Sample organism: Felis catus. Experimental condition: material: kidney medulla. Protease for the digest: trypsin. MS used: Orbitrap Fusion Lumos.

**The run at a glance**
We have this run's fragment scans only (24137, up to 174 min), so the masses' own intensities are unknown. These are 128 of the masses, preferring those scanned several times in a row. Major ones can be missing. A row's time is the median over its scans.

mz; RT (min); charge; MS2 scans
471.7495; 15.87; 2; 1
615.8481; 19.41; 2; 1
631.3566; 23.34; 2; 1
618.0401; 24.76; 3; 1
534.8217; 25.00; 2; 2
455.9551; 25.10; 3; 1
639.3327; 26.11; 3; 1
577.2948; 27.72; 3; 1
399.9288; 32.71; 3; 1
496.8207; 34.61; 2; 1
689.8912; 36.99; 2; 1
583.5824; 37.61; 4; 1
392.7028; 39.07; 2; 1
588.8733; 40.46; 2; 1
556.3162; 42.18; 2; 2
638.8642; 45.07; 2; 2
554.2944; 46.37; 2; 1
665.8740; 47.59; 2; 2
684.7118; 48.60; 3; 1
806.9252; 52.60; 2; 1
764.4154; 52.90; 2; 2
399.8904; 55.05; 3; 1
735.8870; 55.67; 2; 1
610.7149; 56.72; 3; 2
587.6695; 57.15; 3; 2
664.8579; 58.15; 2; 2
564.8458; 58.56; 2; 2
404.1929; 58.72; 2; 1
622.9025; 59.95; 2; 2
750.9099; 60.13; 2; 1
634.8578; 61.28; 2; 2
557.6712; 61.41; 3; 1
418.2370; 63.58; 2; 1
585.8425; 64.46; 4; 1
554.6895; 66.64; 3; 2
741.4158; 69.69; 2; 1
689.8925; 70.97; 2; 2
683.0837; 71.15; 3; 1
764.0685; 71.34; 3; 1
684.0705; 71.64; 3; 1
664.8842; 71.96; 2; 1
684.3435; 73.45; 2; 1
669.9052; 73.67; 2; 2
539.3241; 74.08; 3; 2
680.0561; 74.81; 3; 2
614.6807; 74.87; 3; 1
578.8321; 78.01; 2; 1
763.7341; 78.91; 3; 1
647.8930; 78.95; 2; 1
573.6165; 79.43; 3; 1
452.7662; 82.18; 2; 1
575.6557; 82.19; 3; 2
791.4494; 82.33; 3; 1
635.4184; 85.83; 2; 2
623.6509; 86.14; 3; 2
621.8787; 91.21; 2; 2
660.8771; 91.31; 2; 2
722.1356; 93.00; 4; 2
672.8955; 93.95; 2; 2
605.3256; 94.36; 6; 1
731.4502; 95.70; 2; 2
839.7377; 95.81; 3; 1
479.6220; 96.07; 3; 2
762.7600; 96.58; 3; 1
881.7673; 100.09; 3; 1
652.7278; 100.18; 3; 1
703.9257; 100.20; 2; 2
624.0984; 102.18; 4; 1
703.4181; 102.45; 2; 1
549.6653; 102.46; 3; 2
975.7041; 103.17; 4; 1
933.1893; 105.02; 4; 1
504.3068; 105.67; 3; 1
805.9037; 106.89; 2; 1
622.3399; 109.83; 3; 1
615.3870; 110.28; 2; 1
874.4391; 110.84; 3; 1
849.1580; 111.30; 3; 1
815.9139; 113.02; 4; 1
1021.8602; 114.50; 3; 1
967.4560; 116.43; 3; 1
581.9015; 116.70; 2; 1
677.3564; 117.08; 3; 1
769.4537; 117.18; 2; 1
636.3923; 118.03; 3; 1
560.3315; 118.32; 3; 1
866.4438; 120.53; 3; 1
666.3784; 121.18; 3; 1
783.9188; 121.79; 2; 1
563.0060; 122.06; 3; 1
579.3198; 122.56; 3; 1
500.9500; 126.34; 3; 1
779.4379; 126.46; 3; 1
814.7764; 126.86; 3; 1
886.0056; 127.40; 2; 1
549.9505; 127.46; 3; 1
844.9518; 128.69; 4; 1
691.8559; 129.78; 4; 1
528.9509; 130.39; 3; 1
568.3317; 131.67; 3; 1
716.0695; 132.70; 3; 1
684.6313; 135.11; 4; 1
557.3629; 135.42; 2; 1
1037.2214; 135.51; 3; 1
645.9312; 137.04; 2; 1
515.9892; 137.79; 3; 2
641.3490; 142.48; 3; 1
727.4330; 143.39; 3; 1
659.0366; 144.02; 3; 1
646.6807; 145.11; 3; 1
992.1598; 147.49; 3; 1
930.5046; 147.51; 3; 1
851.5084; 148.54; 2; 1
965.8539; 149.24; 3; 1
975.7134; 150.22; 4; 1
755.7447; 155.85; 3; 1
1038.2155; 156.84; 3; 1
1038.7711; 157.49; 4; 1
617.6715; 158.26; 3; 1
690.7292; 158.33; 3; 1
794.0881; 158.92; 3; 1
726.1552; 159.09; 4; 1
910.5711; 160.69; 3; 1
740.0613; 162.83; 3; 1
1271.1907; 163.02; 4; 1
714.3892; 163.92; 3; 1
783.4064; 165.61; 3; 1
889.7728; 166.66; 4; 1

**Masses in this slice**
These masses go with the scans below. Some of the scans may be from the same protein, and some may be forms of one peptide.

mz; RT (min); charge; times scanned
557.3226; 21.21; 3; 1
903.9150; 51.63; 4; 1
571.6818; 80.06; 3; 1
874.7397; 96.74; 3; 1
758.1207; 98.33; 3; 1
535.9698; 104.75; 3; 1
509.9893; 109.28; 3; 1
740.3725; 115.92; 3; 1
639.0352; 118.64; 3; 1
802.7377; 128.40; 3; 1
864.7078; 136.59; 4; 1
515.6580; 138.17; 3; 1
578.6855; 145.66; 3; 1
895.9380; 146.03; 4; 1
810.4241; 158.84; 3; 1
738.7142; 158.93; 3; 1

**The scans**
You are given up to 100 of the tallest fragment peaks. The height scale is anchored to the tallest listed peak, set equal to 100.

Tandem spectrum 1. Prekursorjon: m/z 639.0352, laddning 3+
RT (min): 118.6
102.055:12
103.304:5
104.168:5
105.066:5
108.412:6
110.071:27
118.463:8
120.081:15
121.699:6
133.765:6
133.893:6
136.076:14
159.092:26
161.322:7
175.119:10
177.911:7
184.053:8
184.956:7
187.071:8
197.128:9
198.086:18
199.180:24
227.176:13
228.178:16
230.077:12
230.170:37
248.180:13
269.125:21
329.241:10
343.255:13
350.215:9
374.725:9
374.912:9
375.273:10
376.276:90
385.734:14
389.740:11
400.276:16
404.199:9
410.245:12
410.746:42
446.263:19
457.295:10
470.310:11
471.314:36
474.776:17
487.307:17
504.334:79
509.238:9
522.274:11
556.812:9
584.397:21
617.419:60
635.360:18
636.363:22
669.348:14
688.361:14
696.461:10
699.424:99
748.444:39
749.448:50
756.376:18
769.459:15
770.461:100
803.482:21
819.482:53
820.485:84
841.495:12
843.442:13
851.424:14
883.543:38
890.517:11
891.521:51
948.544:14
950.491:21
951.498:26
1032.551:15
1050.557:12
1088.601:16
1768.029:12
First choice: [+229.1629]-VAAIDALNDGELQK[+229.1629]
Assignment confidence: confident
Source protein: STI1 domain-containing protein (ST13, A0ABI8ABR4)
Fragment ions:
y1	376.276
y2	504.334
y3	617.419
y5	803.482
y7	1032.551
b1	329.241
b2	400.276
b3	471.314
b4	584.397
b5	699.424
b6	770.461
b7	883.543
y2-NH3	487.307
imm(E)	102.055
whole tag	230.170

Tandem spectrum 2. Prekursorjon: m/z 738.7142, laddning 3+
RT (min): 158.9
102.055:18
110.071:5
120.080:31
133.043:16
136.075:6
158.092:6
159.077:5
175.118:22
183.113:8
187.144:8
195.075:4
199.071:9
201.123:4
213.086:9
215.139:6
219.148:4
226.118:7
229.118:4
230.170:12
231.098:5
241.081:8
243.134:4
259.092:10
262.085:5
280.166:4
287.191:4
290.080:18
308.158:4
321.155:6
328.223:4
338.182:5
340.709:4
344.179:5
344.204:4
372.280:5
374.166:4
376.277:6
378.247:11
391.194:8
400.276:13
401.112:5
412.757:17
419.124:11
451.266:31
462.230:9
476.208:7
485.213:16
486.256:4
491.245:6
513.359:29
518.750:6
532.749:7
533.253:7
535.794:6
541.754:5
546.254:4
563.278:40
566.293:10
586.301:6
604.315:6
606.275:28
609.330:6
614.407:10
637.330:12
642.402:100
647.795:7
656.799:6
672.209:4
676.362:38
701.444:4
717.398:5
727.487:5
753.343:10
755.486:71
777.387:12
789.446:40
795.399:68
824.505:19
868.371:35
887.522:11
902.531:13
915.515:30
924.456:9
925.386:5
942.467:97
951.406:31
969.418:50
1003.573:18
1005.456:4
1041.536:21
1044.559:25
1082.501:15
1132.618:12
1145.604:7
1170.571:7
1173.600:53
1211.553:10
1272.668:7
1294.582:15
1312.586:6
First choice: [+229.1629]-GLLELC[+57.0215]EEVFGTADLYR
Assignment confidence: confident
Source protein: J domain-containing protein (DNAJC9, A0ABI7ZQ80)
Fragment ions:
y1	175.118
y2	338.182
y3	451.266
y4	566.293
y5	637.330
y7	795.399
y8	942.467
y9	1041.536
y10	1170.571
b1	287.191
b2	400.276
b3	513.359
b4	642.402
b5	755.486
b6	915.515
b7	1044.559
b8	1173.600
b9	1272.668
y1-NH3	158.092
y2-NH3	321.155
y7-H2O	777.387
y8-H2O	924.456
a2	372.280
a4	614.407
a5	727.487
a6	887.522
a8	1145.604
int GT	159.077
int EV-CO	201.123
int LE-CO	215.139
int EV	229.118
int EE-CO	231.098
int EE-H2O	241.081
int LE	243.134
int EE	259.092
int C[+57.0215]E-CO	262.085
int C[+57.0215]E	290.080
int C[+57.0215]EE-H2O	401.112
int C[+57.0215]EE	419.124
imm(E)	102.055
imm(F)	120.080
imm(C(cam))	133.043
imm(Y)	136.075
whole tag	230.170

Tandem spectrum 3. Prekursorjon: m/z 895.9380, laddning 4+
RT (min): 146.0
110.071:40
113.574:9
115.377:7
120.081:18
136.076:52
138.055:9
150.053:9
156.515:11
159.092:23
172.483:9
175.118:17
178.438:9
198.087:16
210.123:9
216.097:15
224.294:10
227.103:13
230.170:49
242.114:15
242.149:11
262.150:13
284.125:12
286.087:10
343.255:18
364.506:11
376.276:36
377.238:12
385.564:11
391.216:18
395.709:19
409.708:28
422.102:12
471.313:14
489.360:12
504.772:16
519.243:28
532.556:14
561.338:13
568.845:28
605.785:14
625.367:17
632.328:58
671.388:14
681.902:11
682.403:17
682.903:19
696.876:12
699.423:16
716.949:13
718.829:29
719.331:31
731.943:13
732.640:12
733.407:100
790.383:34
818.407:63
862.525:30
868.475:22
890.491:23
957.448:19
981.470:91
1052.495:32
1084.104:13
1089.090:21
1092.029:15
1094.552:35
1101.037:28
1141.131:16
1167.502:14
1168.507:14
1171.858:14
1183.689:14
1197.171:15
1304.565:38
First choice: [+229.1629]-EC[+57.0215]IWYINTAPGSSIQLTIHDFDVEYHSR
Assignment confidence: probable
Source protein: Cubilin (CUBN, A0ABI7YTC7)
Fragment ions:
y1	175.118
y2	262.150
y6	790.383
y9	1167.502
y10	1304.565
y19++	1101.037
b2	519.243
b3	632.328
b4	818.407
b5	981.470
b6	1094.552
y19-H2O++	1092.029
int PGS	242.114
imm(H)	110.071
imm(F)	120.081
imm(Y)	136.076
imm(W)	159.092
whole tag	230.170
y9 isotope	1168.507

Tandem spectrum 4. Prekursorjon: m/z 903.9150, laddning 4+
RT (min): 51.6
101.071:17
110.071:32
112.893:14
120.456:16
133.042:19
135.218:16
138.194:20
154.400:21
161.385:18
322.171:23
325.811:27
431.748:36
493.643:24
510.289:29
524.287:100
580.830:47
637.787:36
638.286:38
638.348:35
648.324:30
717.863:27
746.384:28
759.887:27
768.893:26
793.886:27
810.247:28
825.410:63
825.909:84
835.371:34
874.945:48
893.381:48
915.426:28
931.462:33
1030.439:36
First choice: [+229.1629]-K[+229.1629]C[+57.0215]DGGAIN[+0.9840]C[+57.0215]TNVQVC[+57.0215]DSPFHC[+57.0215]TQEEAR
Assignment confidence: unlikely
Close rivals: [+229.1629]-K[+229.1629]C[+57.0215]DGGAINC[+57.0215]TNVQVC[+57.0215]DSPFHC[+57.0215]TQEEAR selected as M+1 (unlikely); [+229.1629]-K[+229.1629]C[+57.0215]DGGAINC[+57.0215]TNVQ[+0.9840]VC[+57.0215]DSPFHC[+57.0215]TQEEAR (unlikely); [+229.1629]-K[+229.1629]C[+57.0215]DGGAINC[+57.0215]TN[+0.9840]VQVC[+57.0215]DSPFHC[+57.0215]TQEEAR (unlikely)
Source protein: inorganic diphosphatase (PPA2, A0ABI7ZF46), if the peptide is right
Fragment ions (best match):
y7	893.381
y8	1030.439
y10++	637.787
b3++	431.748
b6++	524.287
b7++	580.830
b8++	638.348
b10++	768.893
b11++	825.909
b10-H2O++	759.887
imm(Q)	101.071
imm(H)	110.071
imm(C(cam))	133.042
y10++ isotope	638.286

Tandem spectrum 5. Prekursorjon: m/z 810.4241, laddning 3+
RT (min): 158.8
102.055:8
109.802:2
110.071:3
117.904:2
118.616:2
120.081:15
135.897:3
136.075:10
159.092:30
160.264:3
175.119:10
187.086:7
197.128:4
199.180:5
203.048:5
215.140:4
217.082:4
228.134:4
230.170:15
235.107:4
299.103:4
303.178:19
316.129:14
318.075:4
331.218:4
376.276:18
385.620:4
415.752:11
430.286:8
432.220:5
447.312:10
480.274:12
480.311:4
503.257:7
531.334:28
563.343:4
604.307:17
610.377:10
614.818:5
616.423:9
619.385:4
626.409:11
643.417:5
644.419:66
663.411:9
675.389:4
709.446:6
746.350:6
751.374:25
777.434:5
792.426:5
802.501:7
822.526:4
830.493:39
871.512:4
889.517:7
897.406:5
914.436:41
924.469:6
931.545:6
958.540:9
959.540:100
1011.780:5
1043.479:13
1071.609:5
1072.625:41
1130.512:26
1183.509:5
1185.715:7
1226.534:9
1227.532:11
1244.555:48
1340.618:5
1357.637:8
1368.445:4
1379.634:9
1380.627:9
First choice: [+229.1629]-TVTIWELINSEYFTAEQR
Assignment confidence: confident
Source protein: Plectin (PYGM, A0ABI7VTX6)
Fragment ions:
y1	175.119
y2	303.178
y3	432.220
y4	503.257
y5	604.307
y6	751.374
y7	914.436
y8	1043.479
y9	1130.512
y10	1244.555
y11	1357.637
b1	331.218
b2	430.286
b3	531.334
b4	644.419
b5	830.493
b6	959.540
b7	1072.625
b8	1185.715
y7-NH3	897.406
y10-H2O	1226.534
y10-NH3	1227.532
y11-NH3	1340.618
b4-H2O	626.409
a4	616.423
a5	802.501
a6	931.545
int TI-H2O	197.128
int TI	215.140
int SE	217.082
int IN	228.134
int WE	316.129
imm(E)	102.055
imm(F)	120.081
imm(Y)	136.075
imm(W)	159.092
whole tag	230.170

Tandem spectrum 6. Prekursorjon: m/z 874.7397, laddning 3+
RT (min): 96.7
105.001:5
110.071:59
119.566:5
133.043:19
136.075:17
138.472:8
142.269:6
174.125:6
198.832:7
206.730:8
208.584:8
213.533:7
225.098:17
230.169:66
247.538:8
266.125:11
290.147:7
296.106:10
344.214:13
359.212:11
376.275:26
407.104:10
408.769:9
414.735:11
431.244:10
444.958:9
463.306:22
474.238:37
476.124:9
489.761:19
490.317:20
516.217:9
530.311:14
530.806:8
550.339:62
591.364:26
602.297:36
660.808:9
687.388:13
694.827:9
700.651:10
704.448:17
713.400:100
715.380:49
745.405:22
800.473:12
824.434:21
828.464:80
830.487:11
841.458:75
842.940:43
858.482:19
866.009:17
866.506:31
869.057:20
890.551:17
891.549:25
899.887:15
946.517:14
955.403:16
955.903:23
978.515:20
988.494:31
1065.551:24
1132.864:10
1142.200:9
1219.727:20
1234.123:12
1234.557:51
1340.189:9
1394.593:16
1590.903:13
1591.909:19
First choice: [+229.1629]-EDQLLC[+57.0215]MDC[+57.0215]YSHQYSSK[+229.1629]
Assignment confidence: confident
Source protein: LIM zinc-binding domain-containing protein (FHL2, A0ABI7W450)
Fragment ions:
y1	376.275
y2	463.306
y3	550.339
y4	713.400
y5	841.458
y6	978.515
y6++	489.761
y7	1065.551
y9++	694.827
b1	359.212
b2	474.238
b3	602.297
b4	715.380
b5	828.464
b6	988.494
b8	1234.557
b9	1394.593
b13++	955.403
y5-NH3	824.434
a4	687.388
a5	800.473
prec-NH3+++	869.057
int SH	225.098
int HQ	266.125
int C[+57.0215]MD	407.104
int YSHQ	516.217
imm(H)	110.071
imm(C(cam))	133.043
imm(Y)	136.075
whole tag	230.169
b13++ isotope	955.903

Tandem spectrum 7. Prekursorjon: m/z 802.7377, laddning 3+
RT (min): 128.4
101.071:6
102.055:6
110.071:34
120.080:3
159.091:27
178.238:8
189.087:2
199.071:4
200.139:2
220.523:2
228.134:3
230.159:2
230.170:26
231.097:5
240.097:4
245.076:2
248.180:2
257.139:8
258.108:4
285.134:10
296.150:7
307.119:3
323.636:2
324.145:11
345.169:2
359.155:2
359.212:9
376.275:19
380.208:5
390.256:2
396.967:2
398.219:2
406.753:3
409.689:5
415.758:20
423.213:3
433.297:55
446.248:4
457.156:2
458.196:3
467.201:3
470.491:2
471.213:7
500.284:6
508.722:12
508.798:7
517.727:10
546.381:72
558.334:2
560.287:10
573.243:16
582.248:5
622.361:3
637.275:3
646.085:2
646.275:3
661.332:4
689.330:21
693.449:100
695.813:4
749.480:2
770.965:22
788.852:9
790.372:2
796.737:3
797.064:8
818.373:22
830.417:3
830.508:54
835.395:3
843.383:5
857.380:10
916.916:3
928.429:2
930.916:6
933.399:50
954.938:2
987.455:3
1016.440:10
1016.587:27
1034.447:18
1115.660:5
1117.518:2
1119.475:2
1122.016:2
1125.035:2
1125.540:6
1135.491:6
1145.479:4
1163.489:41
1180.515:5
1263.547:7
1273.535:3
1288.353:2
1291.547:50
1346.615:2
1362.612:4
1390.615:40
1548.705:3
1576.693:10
First choice: [+229.1629]-ESNEEDTEQVWHFLGK[+229.1629]
Assignment confidence: confident
Source protein: inorganic diphosphatase (PPA2, A0ABI7ZF46)
Fragment ions:
y1	376.275
y2	433.297
y3	546.381
y4	693.449
y5	830.508
y5++	415.758
y6	1016.587
y6++	508.798
y7	1115.660
y7++	558.334
y8++	622.361
b1	359.212
b2	446.248
b3	560.287
b4	689.330
b5	818.373
b6	933.399
b7	1034.447
b8	1163.489
b9	1291.547
b10	1390.615
b11	1576.693
b12++	857.380
b13++	930.916
b14++	987.455
y6-NH3++	500.284
b7-H2O	1016.440
b8-H2O	1145.479
b9-H2O	1273.535
a4	661.332
a5	790.372
a8	1135.491
a9	1263.547
a11	1548.705
prec-H2O+++	796.737
prec-NH3+++	797.064
int QV-CO	200.139
int QV	228.134
int TE	231.097
int EQ-H2O	240.097
int ED	245.076
int HF-CO	257.139
int EQ	258.108
int HF	285.134
int WH-CO	296.150
int WH	324.145
int TEQ	359.155
int HFL	398.219
int VWH	423.213
int WHF	471.213
imm(Q)	101.071
imm(E)	102.055
imm(H)	110.071
imm(F)	120.080
imm(W)	159.091
whole tag	230.170

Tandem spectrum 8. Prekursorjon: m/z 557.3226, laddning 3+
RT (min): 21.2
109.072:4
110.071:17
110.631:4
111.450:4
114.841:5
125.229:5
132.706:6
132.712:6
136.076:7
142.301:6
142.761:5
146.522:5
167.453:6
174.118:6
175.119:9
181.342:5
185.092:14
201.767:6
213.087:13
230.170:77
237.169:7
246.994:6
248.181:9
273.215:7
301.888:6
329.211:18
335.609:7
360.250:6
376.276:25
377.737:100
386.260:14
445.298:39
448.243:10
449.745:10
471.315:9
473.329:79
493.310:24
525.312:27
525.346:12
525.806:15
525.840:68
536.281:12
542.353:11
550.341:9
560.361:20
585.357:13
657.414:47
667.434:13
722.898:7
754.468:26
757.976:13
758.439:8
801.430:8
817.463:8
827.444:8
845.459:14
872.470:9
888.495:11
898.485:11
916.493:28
First choice: SK[+229.1629]PDTSAPPSPK[+229.1629]
Assignment confidence: confident
Source protein: Calnexin (CANX, A0ABI7ZKC6)
Fragment ions:
y1	376.276
y2	473.329
y2++	237.169
y3	560.361
y4	657.414
y4++	329.211
y5	754.468
y5++	377.737
b2	445.298
b3	542.353
b6	845.459
b7	916.493
b6-H2O	827.444
b7-H2O	898.485
b7-H2O++	449.745
a6	817.463
a7	888.495
int PS	185.092
int PD	213.087
whole tag	230.170

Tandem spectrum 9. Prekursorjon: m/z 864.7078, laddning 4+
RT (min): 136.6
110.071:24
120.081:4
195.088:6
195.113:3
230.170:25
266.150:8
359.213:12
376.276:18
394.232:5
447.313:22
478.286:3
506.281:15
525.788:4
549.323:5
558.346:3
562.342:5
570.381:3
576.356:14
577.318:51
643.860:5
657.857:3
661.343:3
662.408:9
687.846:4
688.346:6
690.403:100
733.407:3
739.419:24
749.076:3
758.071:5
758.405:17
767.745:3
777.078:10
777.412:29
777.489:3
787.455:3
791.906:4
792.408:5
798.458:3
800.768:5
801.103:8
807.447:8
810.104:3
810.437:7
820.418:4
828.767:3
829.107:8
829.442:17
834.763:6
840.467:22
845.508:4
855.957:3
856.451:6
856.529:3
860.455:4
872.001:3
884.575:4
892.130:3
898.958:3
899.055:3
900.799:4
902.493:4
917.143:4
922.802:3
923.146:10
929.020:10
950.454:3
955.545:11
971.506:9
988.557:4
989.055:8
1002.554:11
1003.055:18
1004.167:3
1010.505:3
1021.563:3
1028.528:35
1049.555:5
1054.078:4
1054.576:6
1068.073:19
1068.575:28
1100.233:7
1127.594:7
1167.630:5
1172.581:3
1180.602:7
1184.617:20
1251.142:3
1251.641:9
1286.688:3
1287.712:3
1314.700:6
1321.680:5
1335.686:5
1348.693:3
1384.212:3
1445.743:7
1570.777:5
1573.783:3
First choice: [+229.1629]-EFALPPAPGK[+229.1629]EFNFMHGVGMTYEAK[+229.1629]
Assignment confidence: confident
Source protein: Trans-1,2-dihydrobenzene-1,2-diol dehydrogenase (BAX, A0ABI7Y8B6)
Fragment ions:
y1	376.276
y2	447.313
y3	576.356
y4	739.419
y5	840.467
y6	971.506
y7	1028.528
y8	1127.594
y9	1184.617
y10	1321.680
y10++	661.343
y18++	1251.142
y21+++	922.802
b1	359.213
b2	506.281
b3	577.318
b4	690.403
b5	787.455
b7	955.545
b11++	798.458
b12++	872.001
b13++	929.020
b14++	1002.554
b15++	1068.073
b16+++	758.071
b17+++	777.078
b18+++	810.104
b19+++	829.107
y3-H2O	558.346
a2	478.286
a3	549.323
a4	662.408
prec-NH3++++	860.455
int HG	195.088
int PP	195.113
int PPA	266.150
int PGK[+229.1629]EFN	902.493
imm(H)	110.071
imm(F)	120.081
whole tag	230.170
b18+++ isotope	810.437
b19+++ isotope	829.442
b14++ isotope	1003.055
b15++ isotope	1068.575

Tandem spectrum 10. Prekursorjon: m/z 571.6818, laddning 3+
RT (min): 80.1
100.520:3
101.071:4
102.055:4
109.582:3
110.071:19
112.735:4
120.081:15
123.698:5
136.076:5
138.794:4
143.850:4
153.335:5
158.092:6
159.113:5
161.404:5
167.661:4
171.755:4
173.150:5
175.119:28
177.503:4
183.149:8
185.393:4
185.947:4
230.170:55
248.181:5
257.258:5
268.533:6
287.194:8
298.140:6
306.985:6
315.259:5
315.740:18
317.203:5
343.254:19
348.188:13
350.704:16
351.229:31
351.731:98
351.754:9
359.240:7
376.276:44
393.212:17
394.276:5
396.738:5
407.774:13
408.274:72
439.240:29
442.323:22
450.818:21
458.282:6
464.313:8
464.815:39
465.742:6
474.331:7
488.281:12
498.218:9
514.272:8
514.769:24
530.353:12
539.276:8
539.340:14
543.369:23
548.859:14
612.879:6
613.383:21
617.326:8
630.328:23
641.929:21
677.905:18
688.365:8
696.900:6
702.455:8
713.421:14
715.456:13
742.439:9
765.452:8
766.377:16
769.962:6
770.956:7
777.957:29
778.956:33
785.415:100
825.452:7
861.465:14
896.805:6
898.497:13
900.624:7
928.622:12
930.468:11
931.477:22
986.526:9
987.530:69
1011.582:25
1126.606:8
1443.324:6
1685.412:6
First choice: [+229.1629]-K[+229.1629]DLIPAEEALR
Assignment confidence: confident
Source protein: Plectin (PYGM, A0ABI7VTX6)
Fragment ions:
y1	175.119
y3	359.240
y4	488.281
y5	617.326
y6	688.365
y7	785.415
y7++	393.212
y8	898.497
y9	1011.582
y10	1126.606
b2	702.455
b2++	351.731
b3++	408.274
b4	928.622
b4++	464.815
b6++	548.859
b7++	613.383
b8++	677.905
b9++	713.421
b10++	769.962
y1-NH3	158.092
a4	900.624
int PAE	298.140
int PAEEA	498.218
imm(E)	102.055
whole tag	230.170

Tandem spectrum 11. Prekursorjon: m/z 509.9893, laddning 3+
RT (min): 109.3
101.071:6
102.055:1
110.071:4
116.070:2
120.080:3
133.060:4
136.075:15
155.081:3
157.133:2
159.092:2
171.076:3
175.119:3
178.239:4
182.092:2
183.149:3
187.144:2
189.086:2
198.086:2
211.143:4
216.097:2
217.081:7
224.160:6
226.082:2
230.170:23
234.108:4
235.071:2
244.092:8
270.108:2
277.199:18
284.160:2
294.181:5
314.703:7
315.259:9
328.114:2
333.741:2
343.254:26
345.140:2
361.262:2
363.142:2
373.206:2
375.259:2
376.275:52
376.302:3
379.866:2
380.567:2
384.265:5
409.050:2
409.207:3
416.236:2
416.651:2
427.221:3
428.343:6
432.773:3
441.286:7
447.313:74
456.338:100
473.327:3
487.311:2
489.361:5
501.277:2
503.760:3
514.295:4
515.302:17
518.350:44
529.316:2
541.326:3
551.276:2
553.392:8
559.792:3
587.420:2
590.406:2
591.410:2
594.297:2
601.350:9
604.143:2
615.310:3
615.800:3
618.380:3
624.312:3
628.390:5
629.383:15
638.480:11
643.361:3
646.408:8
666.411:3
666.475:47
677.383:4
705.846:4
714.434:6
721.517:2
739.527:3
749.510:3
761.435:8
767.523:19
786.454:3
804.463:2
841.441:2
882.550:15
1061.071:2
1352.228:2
First choice: [+229.1629]-LLPLTDQAAK[+229.1629]
Assignment confidence: confident
Source protein: Plectin (PYGM, A0ABI7VTX6)
Fragment ions:
y1	376.275
y2	447.313
y2++	224.160
y3	518.350
y4	646.408
y5	761.435
b1	343.254
b2	456.338
b3	553.392
b4	666.475
b5	767.523
b6	882.550
y4-NH3	629.383
b5-H2O	749.510
a1	315.259
a2	428.343
a4	638.480
a5	739.527
int LP-CO	183.149
int TD-CO	189.086
int LP	211.143
int DQ-CO	216.097
int TD	217.081
int DQ	244.092
int TDQ	345.140
int PLTD	427.221
imm(Q)	101.071
whole tag	230.170

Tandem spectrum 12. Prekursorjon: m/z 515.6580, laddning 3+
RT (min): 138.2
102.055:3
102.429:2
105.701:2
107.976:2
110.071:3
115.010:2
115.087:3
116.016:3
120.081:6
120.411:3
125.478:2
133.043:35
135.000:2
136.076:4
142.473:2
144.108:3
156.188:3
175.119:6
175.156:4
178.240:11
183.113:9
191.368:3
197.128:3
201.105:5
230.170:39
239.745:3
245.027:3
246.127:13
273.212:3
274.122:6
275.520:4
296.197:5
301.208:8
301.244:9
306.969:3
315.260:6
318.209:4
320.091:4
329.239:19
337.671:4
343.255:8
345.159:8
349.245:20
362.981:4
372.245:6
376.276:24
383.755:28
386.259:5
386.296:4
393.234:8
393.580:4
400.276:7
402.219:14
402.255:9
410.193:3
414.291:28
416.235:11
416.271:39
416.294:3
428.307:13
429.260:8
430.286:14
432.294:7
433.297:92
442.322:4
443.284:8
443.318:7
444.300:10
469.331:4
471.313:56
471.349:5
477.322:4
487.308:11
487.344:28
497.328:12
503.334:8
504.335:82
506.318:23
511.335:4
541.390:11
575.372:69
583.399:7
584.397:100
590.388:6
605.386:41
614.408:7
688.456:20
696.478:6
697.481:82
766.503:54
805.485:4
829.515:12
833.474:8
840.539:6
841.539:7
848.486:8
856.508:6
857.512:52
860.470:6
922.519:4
First choice: [+229.1629]-AAVLLC[+57.0215]LAAGK[+229.1629]
Assignment confidence: confident
Source protein: Trans-1,2-dihydrobenzene-1,2-diol dehydrogenase (BAX, A0ABI7Y8B6)
Fragment ions:
y1	376.276
y2	433.297
y3	504.335
y4	575.372
y5	688.456
y6	848.486
b1	301.208
b2	372.245
b3	471.313
b4	584.397
b5	697.481
b6	857.512
y2-NH3	416.271
y3-NH3	487.308
y6-NH3++	416.235
a1	273.212
a3	443.318
a6	829.515
int LC[+57.0215]-CO	246.127
int LC[+57.0215]	274.122
int C[+57.0215]LA	345.159
imm(C(cam))	133.043
whole tag	230.170

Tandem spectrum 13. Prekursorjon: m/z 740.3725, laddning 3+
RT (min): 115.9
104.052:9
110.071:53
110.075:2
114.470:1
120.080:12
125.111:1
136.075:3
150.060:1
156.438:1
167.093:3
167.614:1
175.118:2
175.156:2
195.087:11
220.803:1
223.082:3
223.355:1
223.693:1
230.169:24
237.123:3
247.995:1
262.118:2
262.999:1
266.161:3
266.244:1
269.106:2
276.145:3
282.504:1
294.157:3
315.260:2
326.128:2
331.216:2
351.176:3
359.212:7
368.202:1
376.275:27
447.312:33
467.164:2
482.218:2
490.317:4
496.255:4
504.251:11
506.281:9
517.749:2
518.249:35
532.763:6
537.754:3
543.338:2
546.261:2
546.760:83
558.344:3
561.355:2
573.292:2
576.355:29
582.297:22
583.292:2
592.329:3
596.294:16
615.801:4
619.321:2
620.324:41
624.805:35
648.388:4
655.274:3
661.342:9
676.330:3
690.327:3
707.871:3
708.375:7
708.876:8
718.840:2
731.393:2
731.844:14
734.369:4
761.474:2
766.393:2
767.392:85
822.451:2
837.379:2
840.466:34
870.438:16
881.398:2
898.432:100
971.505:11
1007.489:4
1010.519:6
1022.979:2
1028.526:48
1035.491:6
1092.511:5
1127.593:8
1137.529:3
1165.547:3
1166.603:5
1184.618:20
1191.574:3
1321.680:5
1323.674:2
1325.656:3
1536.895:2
Relative to scan 9, this peptide measures about 1236.71 Da lighter. Shared peaks include that scan's y3, y5, y6, y7, y8, y9, y10 and y10++.
First choice: [+229.1629]-EFNFMHGVGMTYEAK[+229.1629]
Assignment confidence: confident
Source protein: Trans-1,2-dihydrobenzene-1,2-diol dehydrogenase (BAX, A0ABI7Y8B6)
Fragment ions:
y1	376.275
y2	447.312
y3	576.355
y5	840.466
y6	971.505
y7	1028.526
y8	1127.593
y9	1184.618
y10	1321.680
y10++	661.342
b1	359.212
b2	506.281
b3	620.324
b4	767.392
b5	898.432
b6	1035.491
b6++	518.249
b7	1092.511
b7++	546.760
b8	1191.574
b8++	596.294
b9++	624.805
b10++	690.327
y3-H2O	558.344
y5-H2O	822.451
y7-H2O	1010.519
y9-H2O	1166.603
b5-NH3	881.398
b7-H2O++	537.754
b9-H2O++	615.801
b11-H2O++	731.844
a1	331.216
a3	592.329
a5	870.438
prec-H2O+++	734.369
int HG-CO	167.093
int HG	195.087
int FN	262.118
int MH	269.106
int HGV	294.157
int MHG	326.128
int HGVG	351.176
imm(M)	104.052
imm(H)	110.071
imm(F)	120.080
imm(Y)	136.075
whole tag	230.169

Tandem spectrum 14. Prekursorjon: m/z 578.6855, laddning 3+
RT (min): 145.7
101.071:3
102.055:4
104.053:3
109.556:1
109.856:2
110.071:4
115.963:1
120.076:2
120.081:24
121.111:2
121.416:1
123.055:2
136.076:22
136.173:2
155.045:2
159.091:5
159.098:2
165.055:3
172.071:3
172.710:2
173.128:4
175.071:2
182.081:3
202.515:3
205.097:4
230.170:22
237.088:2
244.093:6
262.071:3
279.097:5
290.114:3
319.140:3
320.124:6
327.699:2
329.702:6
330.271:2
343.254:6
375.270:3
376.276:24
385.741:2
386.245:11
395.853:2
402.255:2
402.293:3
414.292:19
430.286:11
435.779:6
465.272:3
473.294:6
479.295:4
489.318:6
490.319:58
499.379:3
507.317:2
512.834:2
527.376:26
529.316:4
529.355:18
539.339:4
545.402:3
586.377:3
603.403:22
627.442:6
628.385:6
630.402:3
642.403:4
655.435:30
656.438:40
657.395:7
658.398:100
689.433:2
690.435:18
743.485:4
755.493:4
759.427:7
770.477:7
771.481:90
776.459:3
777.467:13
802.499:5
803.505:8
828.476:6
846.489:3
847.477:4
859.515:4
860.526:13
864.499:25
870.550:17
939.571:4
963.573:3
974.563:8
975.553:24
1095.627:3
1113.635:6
First choice: [+229.1629]-SIVELVSSSLNK[+229.1629]
Assignment confidence: confident
Source protein: inorganic diphosphatase (PPA2, A0ABI7ZF46)
Fragment ions:
y1	376.276
y2	490.319
y3	603.403
y4	690.435
y5	777.467
y6	864.499
y7	963.573
b2	430.286
b3	529.355
b4	658.398
b5	771.481
b6	870.550
y2-NH3	473.294
y3-NH3	586.377
y6-H2O	846.489
y6-NH3	847.477
b7-H2O	939.571
b9-H2O	1113.635
a2	402.293
a4	630.402
a5	743.485
int SS	175.071
imm(E)	102.055
whole tag	230.170

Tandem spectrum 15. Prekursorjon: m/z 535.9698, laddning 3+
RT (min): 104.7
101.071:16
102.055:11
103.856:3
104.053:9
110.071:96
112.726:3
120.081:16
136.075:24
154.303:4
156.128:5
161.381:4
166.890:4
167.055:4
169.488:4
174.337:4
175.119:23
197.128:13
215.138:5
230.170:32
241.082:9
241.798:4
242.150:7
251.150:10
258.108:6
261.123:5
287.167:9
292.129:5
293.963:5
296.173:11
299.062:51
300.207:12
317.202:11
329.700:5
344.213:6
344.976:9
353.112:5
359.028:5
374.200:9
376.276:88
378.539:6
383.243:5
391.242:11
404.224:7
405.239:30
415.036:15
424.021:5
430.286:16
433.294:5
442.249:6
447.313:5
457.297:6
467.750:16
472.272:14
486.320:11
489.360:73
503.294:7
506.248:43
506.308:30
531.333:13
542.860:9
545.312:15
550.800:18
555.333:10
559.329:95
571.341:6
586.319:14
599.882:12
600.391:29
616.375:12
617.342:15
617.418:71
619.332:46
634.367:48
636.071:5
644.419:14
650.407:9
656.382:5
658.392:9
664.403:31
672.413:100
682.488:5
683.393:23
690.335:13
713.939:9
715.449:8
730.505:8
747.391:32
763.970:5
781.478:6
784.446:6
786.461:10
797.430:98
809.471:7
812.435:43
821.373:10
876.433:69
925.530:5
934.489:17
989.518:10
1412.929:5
First choice: [+229.1629]-SLELHYQAFLR
Assignment confidence: confident
Source protein: Plectin (PYGM, A0ABI7VTX6)
Fragment ions:
y1	175.119
y4	506.308
y5	634.367
y6	797.430
y7	934.489
y7++	467.750
b1	317.202
b2	430.286
b3	559.329
b4	672.413
b5	809.471
b5++	405.239
b7++	550.800
b8++	586.319
y5-NH3	617.342
a3	531.333
a4	644.419
a5	781.478
imm(Q)	101.071
imm(E)	102.055
imm(H)	110.071
imm(F)	120.081
imm(Y)	136.075
whole tag	230.170

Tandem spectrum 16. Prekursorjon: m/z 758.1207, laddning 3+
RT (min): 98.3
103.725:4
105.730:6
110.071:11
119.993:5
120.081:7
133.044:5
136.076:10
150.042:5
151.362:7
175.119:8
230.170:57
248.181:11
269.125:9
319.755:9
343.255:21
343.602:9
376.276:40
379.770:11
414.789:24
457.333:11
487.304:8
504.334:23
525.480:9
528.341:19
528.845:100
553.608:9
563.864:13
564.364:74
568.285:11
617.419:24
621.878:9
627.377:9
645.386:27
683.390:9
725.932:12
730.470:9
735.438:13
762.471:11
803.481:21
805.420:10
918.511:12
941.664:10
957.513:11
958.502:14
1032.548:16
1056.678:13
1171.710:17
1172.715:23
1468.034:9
Relative to scan 1, the neutral mass is about 357.26 Da heavier. The peaks in common include that scan's y1, y2, y3, y5 and y7. Moved by the same mass: scan 1's b4 to 941.664 (b5 here), b5 to 1056.678 (b6 here).
First choice: [+229.1629]-K[+229.1629]VAAIDALNDGELQK[+229.1629]
Assignment confidence: confident
Source protein: STI1 domain-containing protein (ST13, A0ABI8ABR4)
Fragment ions:
y1	376.276
y2	504.334
y3	617.419
y5	803.481
y6	918.511
y7	1032.548
b4++	414.789
b5	941.664
b6	1056.678
b6++	528.845
b7++	564.364
b10++	735.438
y2-NH3	487.304
whole tag	230.170

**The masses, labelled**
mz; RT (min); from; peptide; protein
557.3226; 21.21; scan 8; SK[+229.1629]PDTSAPPSPK[+229.1629]; CANX
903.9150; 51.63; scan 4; [+229.1629]-K[+229.1629]C[+57.0215]DGGAIN[+0.9840]C[+57.0215]TNVQVC[+57.0215]DSPFHC[+57.0215]TQEEAR (only a guess); PPA2, if the peptide is right
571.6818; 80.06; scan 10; [+229.1629]-K[+229.1629]DLIPAEEALR; PYGM
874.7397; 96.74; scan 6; [+229.1629]-EDQLLC[+57.0215]MDC[+57.0215]YSHQYSSK[+229.1629]; FHL2
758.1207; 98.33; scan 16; [+229.1629]-K[+229.1629]VAAIDALNDGELQK[+229.1629]; ST13
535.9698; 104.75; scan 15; [+229.1629]-SLELHYQAFLR; PYGM
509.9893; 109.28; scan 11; [+229.1629]-LLPLTDQAAK[+229.1629]; PYGM
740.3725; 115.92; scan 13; [+229.1629]-EFNFMHGVGMTYEAK[+229.1629]; BAX
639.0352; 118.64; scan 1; [+229.1629]-VAAIDALNDGELQK[+229.1629]; ST13
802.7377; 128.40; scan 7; [+229.1629]-ESNEEDTEQVWHFLGK[+229.1629]; PPA2
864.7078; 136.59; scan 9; [+229.1629]-EFALPPAPGK[+229.1629]EFNFMHGVGMTYEAK[+229.1629]; BAX
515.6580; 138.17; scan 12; [+229.1629]-AAVLLC[+57.0215]LAAGK[+229.1629]; BAX
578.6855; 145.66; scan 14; [+229.1629]-SIVELVSSSLNK[+229.1629]; PPA2
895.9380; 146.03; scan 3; [+229.1629]-EC[+57.0215]IWYINTAPGSSIQLTIHDFDVEYHSR; CUBN
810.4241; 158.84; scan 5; [+229.1629]-TVTIWELINSEYFTAEQR; PYGM
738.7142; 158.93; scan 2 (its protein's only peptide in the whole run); [+229.1629]-GLLELC[+57.0215]EEVFGTADLYR; DNAJC9 (rests on one peptide)

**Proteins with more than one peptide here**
- Scans 1 and 16: 2 peptides of STI1 domain-containing protein (ST13, A0ABI8ABR4). These scans cover residues 118-132 of its 369 residues.
- Scans 5, 10, 11 and 15: 4 peptides of Plectin (PYGM, A0ABI7VTX6). These scans cover residues 1314-1324, 3267-3276, 3307-3324 and 4174-4184 of its 4933 residues.
- Scans 7 and 14: 2 peptides of inorganic diphosphatase (PPA2, A0ABI7ZF46). These scans cover residues 315-342 of its 342 residues. Scan 4 may belong here too.
- Scans 9, 12 and 13: 3 peptides of Trans-1,2-dihydrobenzene-1,2-diol dehydrogenase (BAX, A0ABI7Y8B6). These scans cover residues 81-91 and 267-291 of its 335 residues.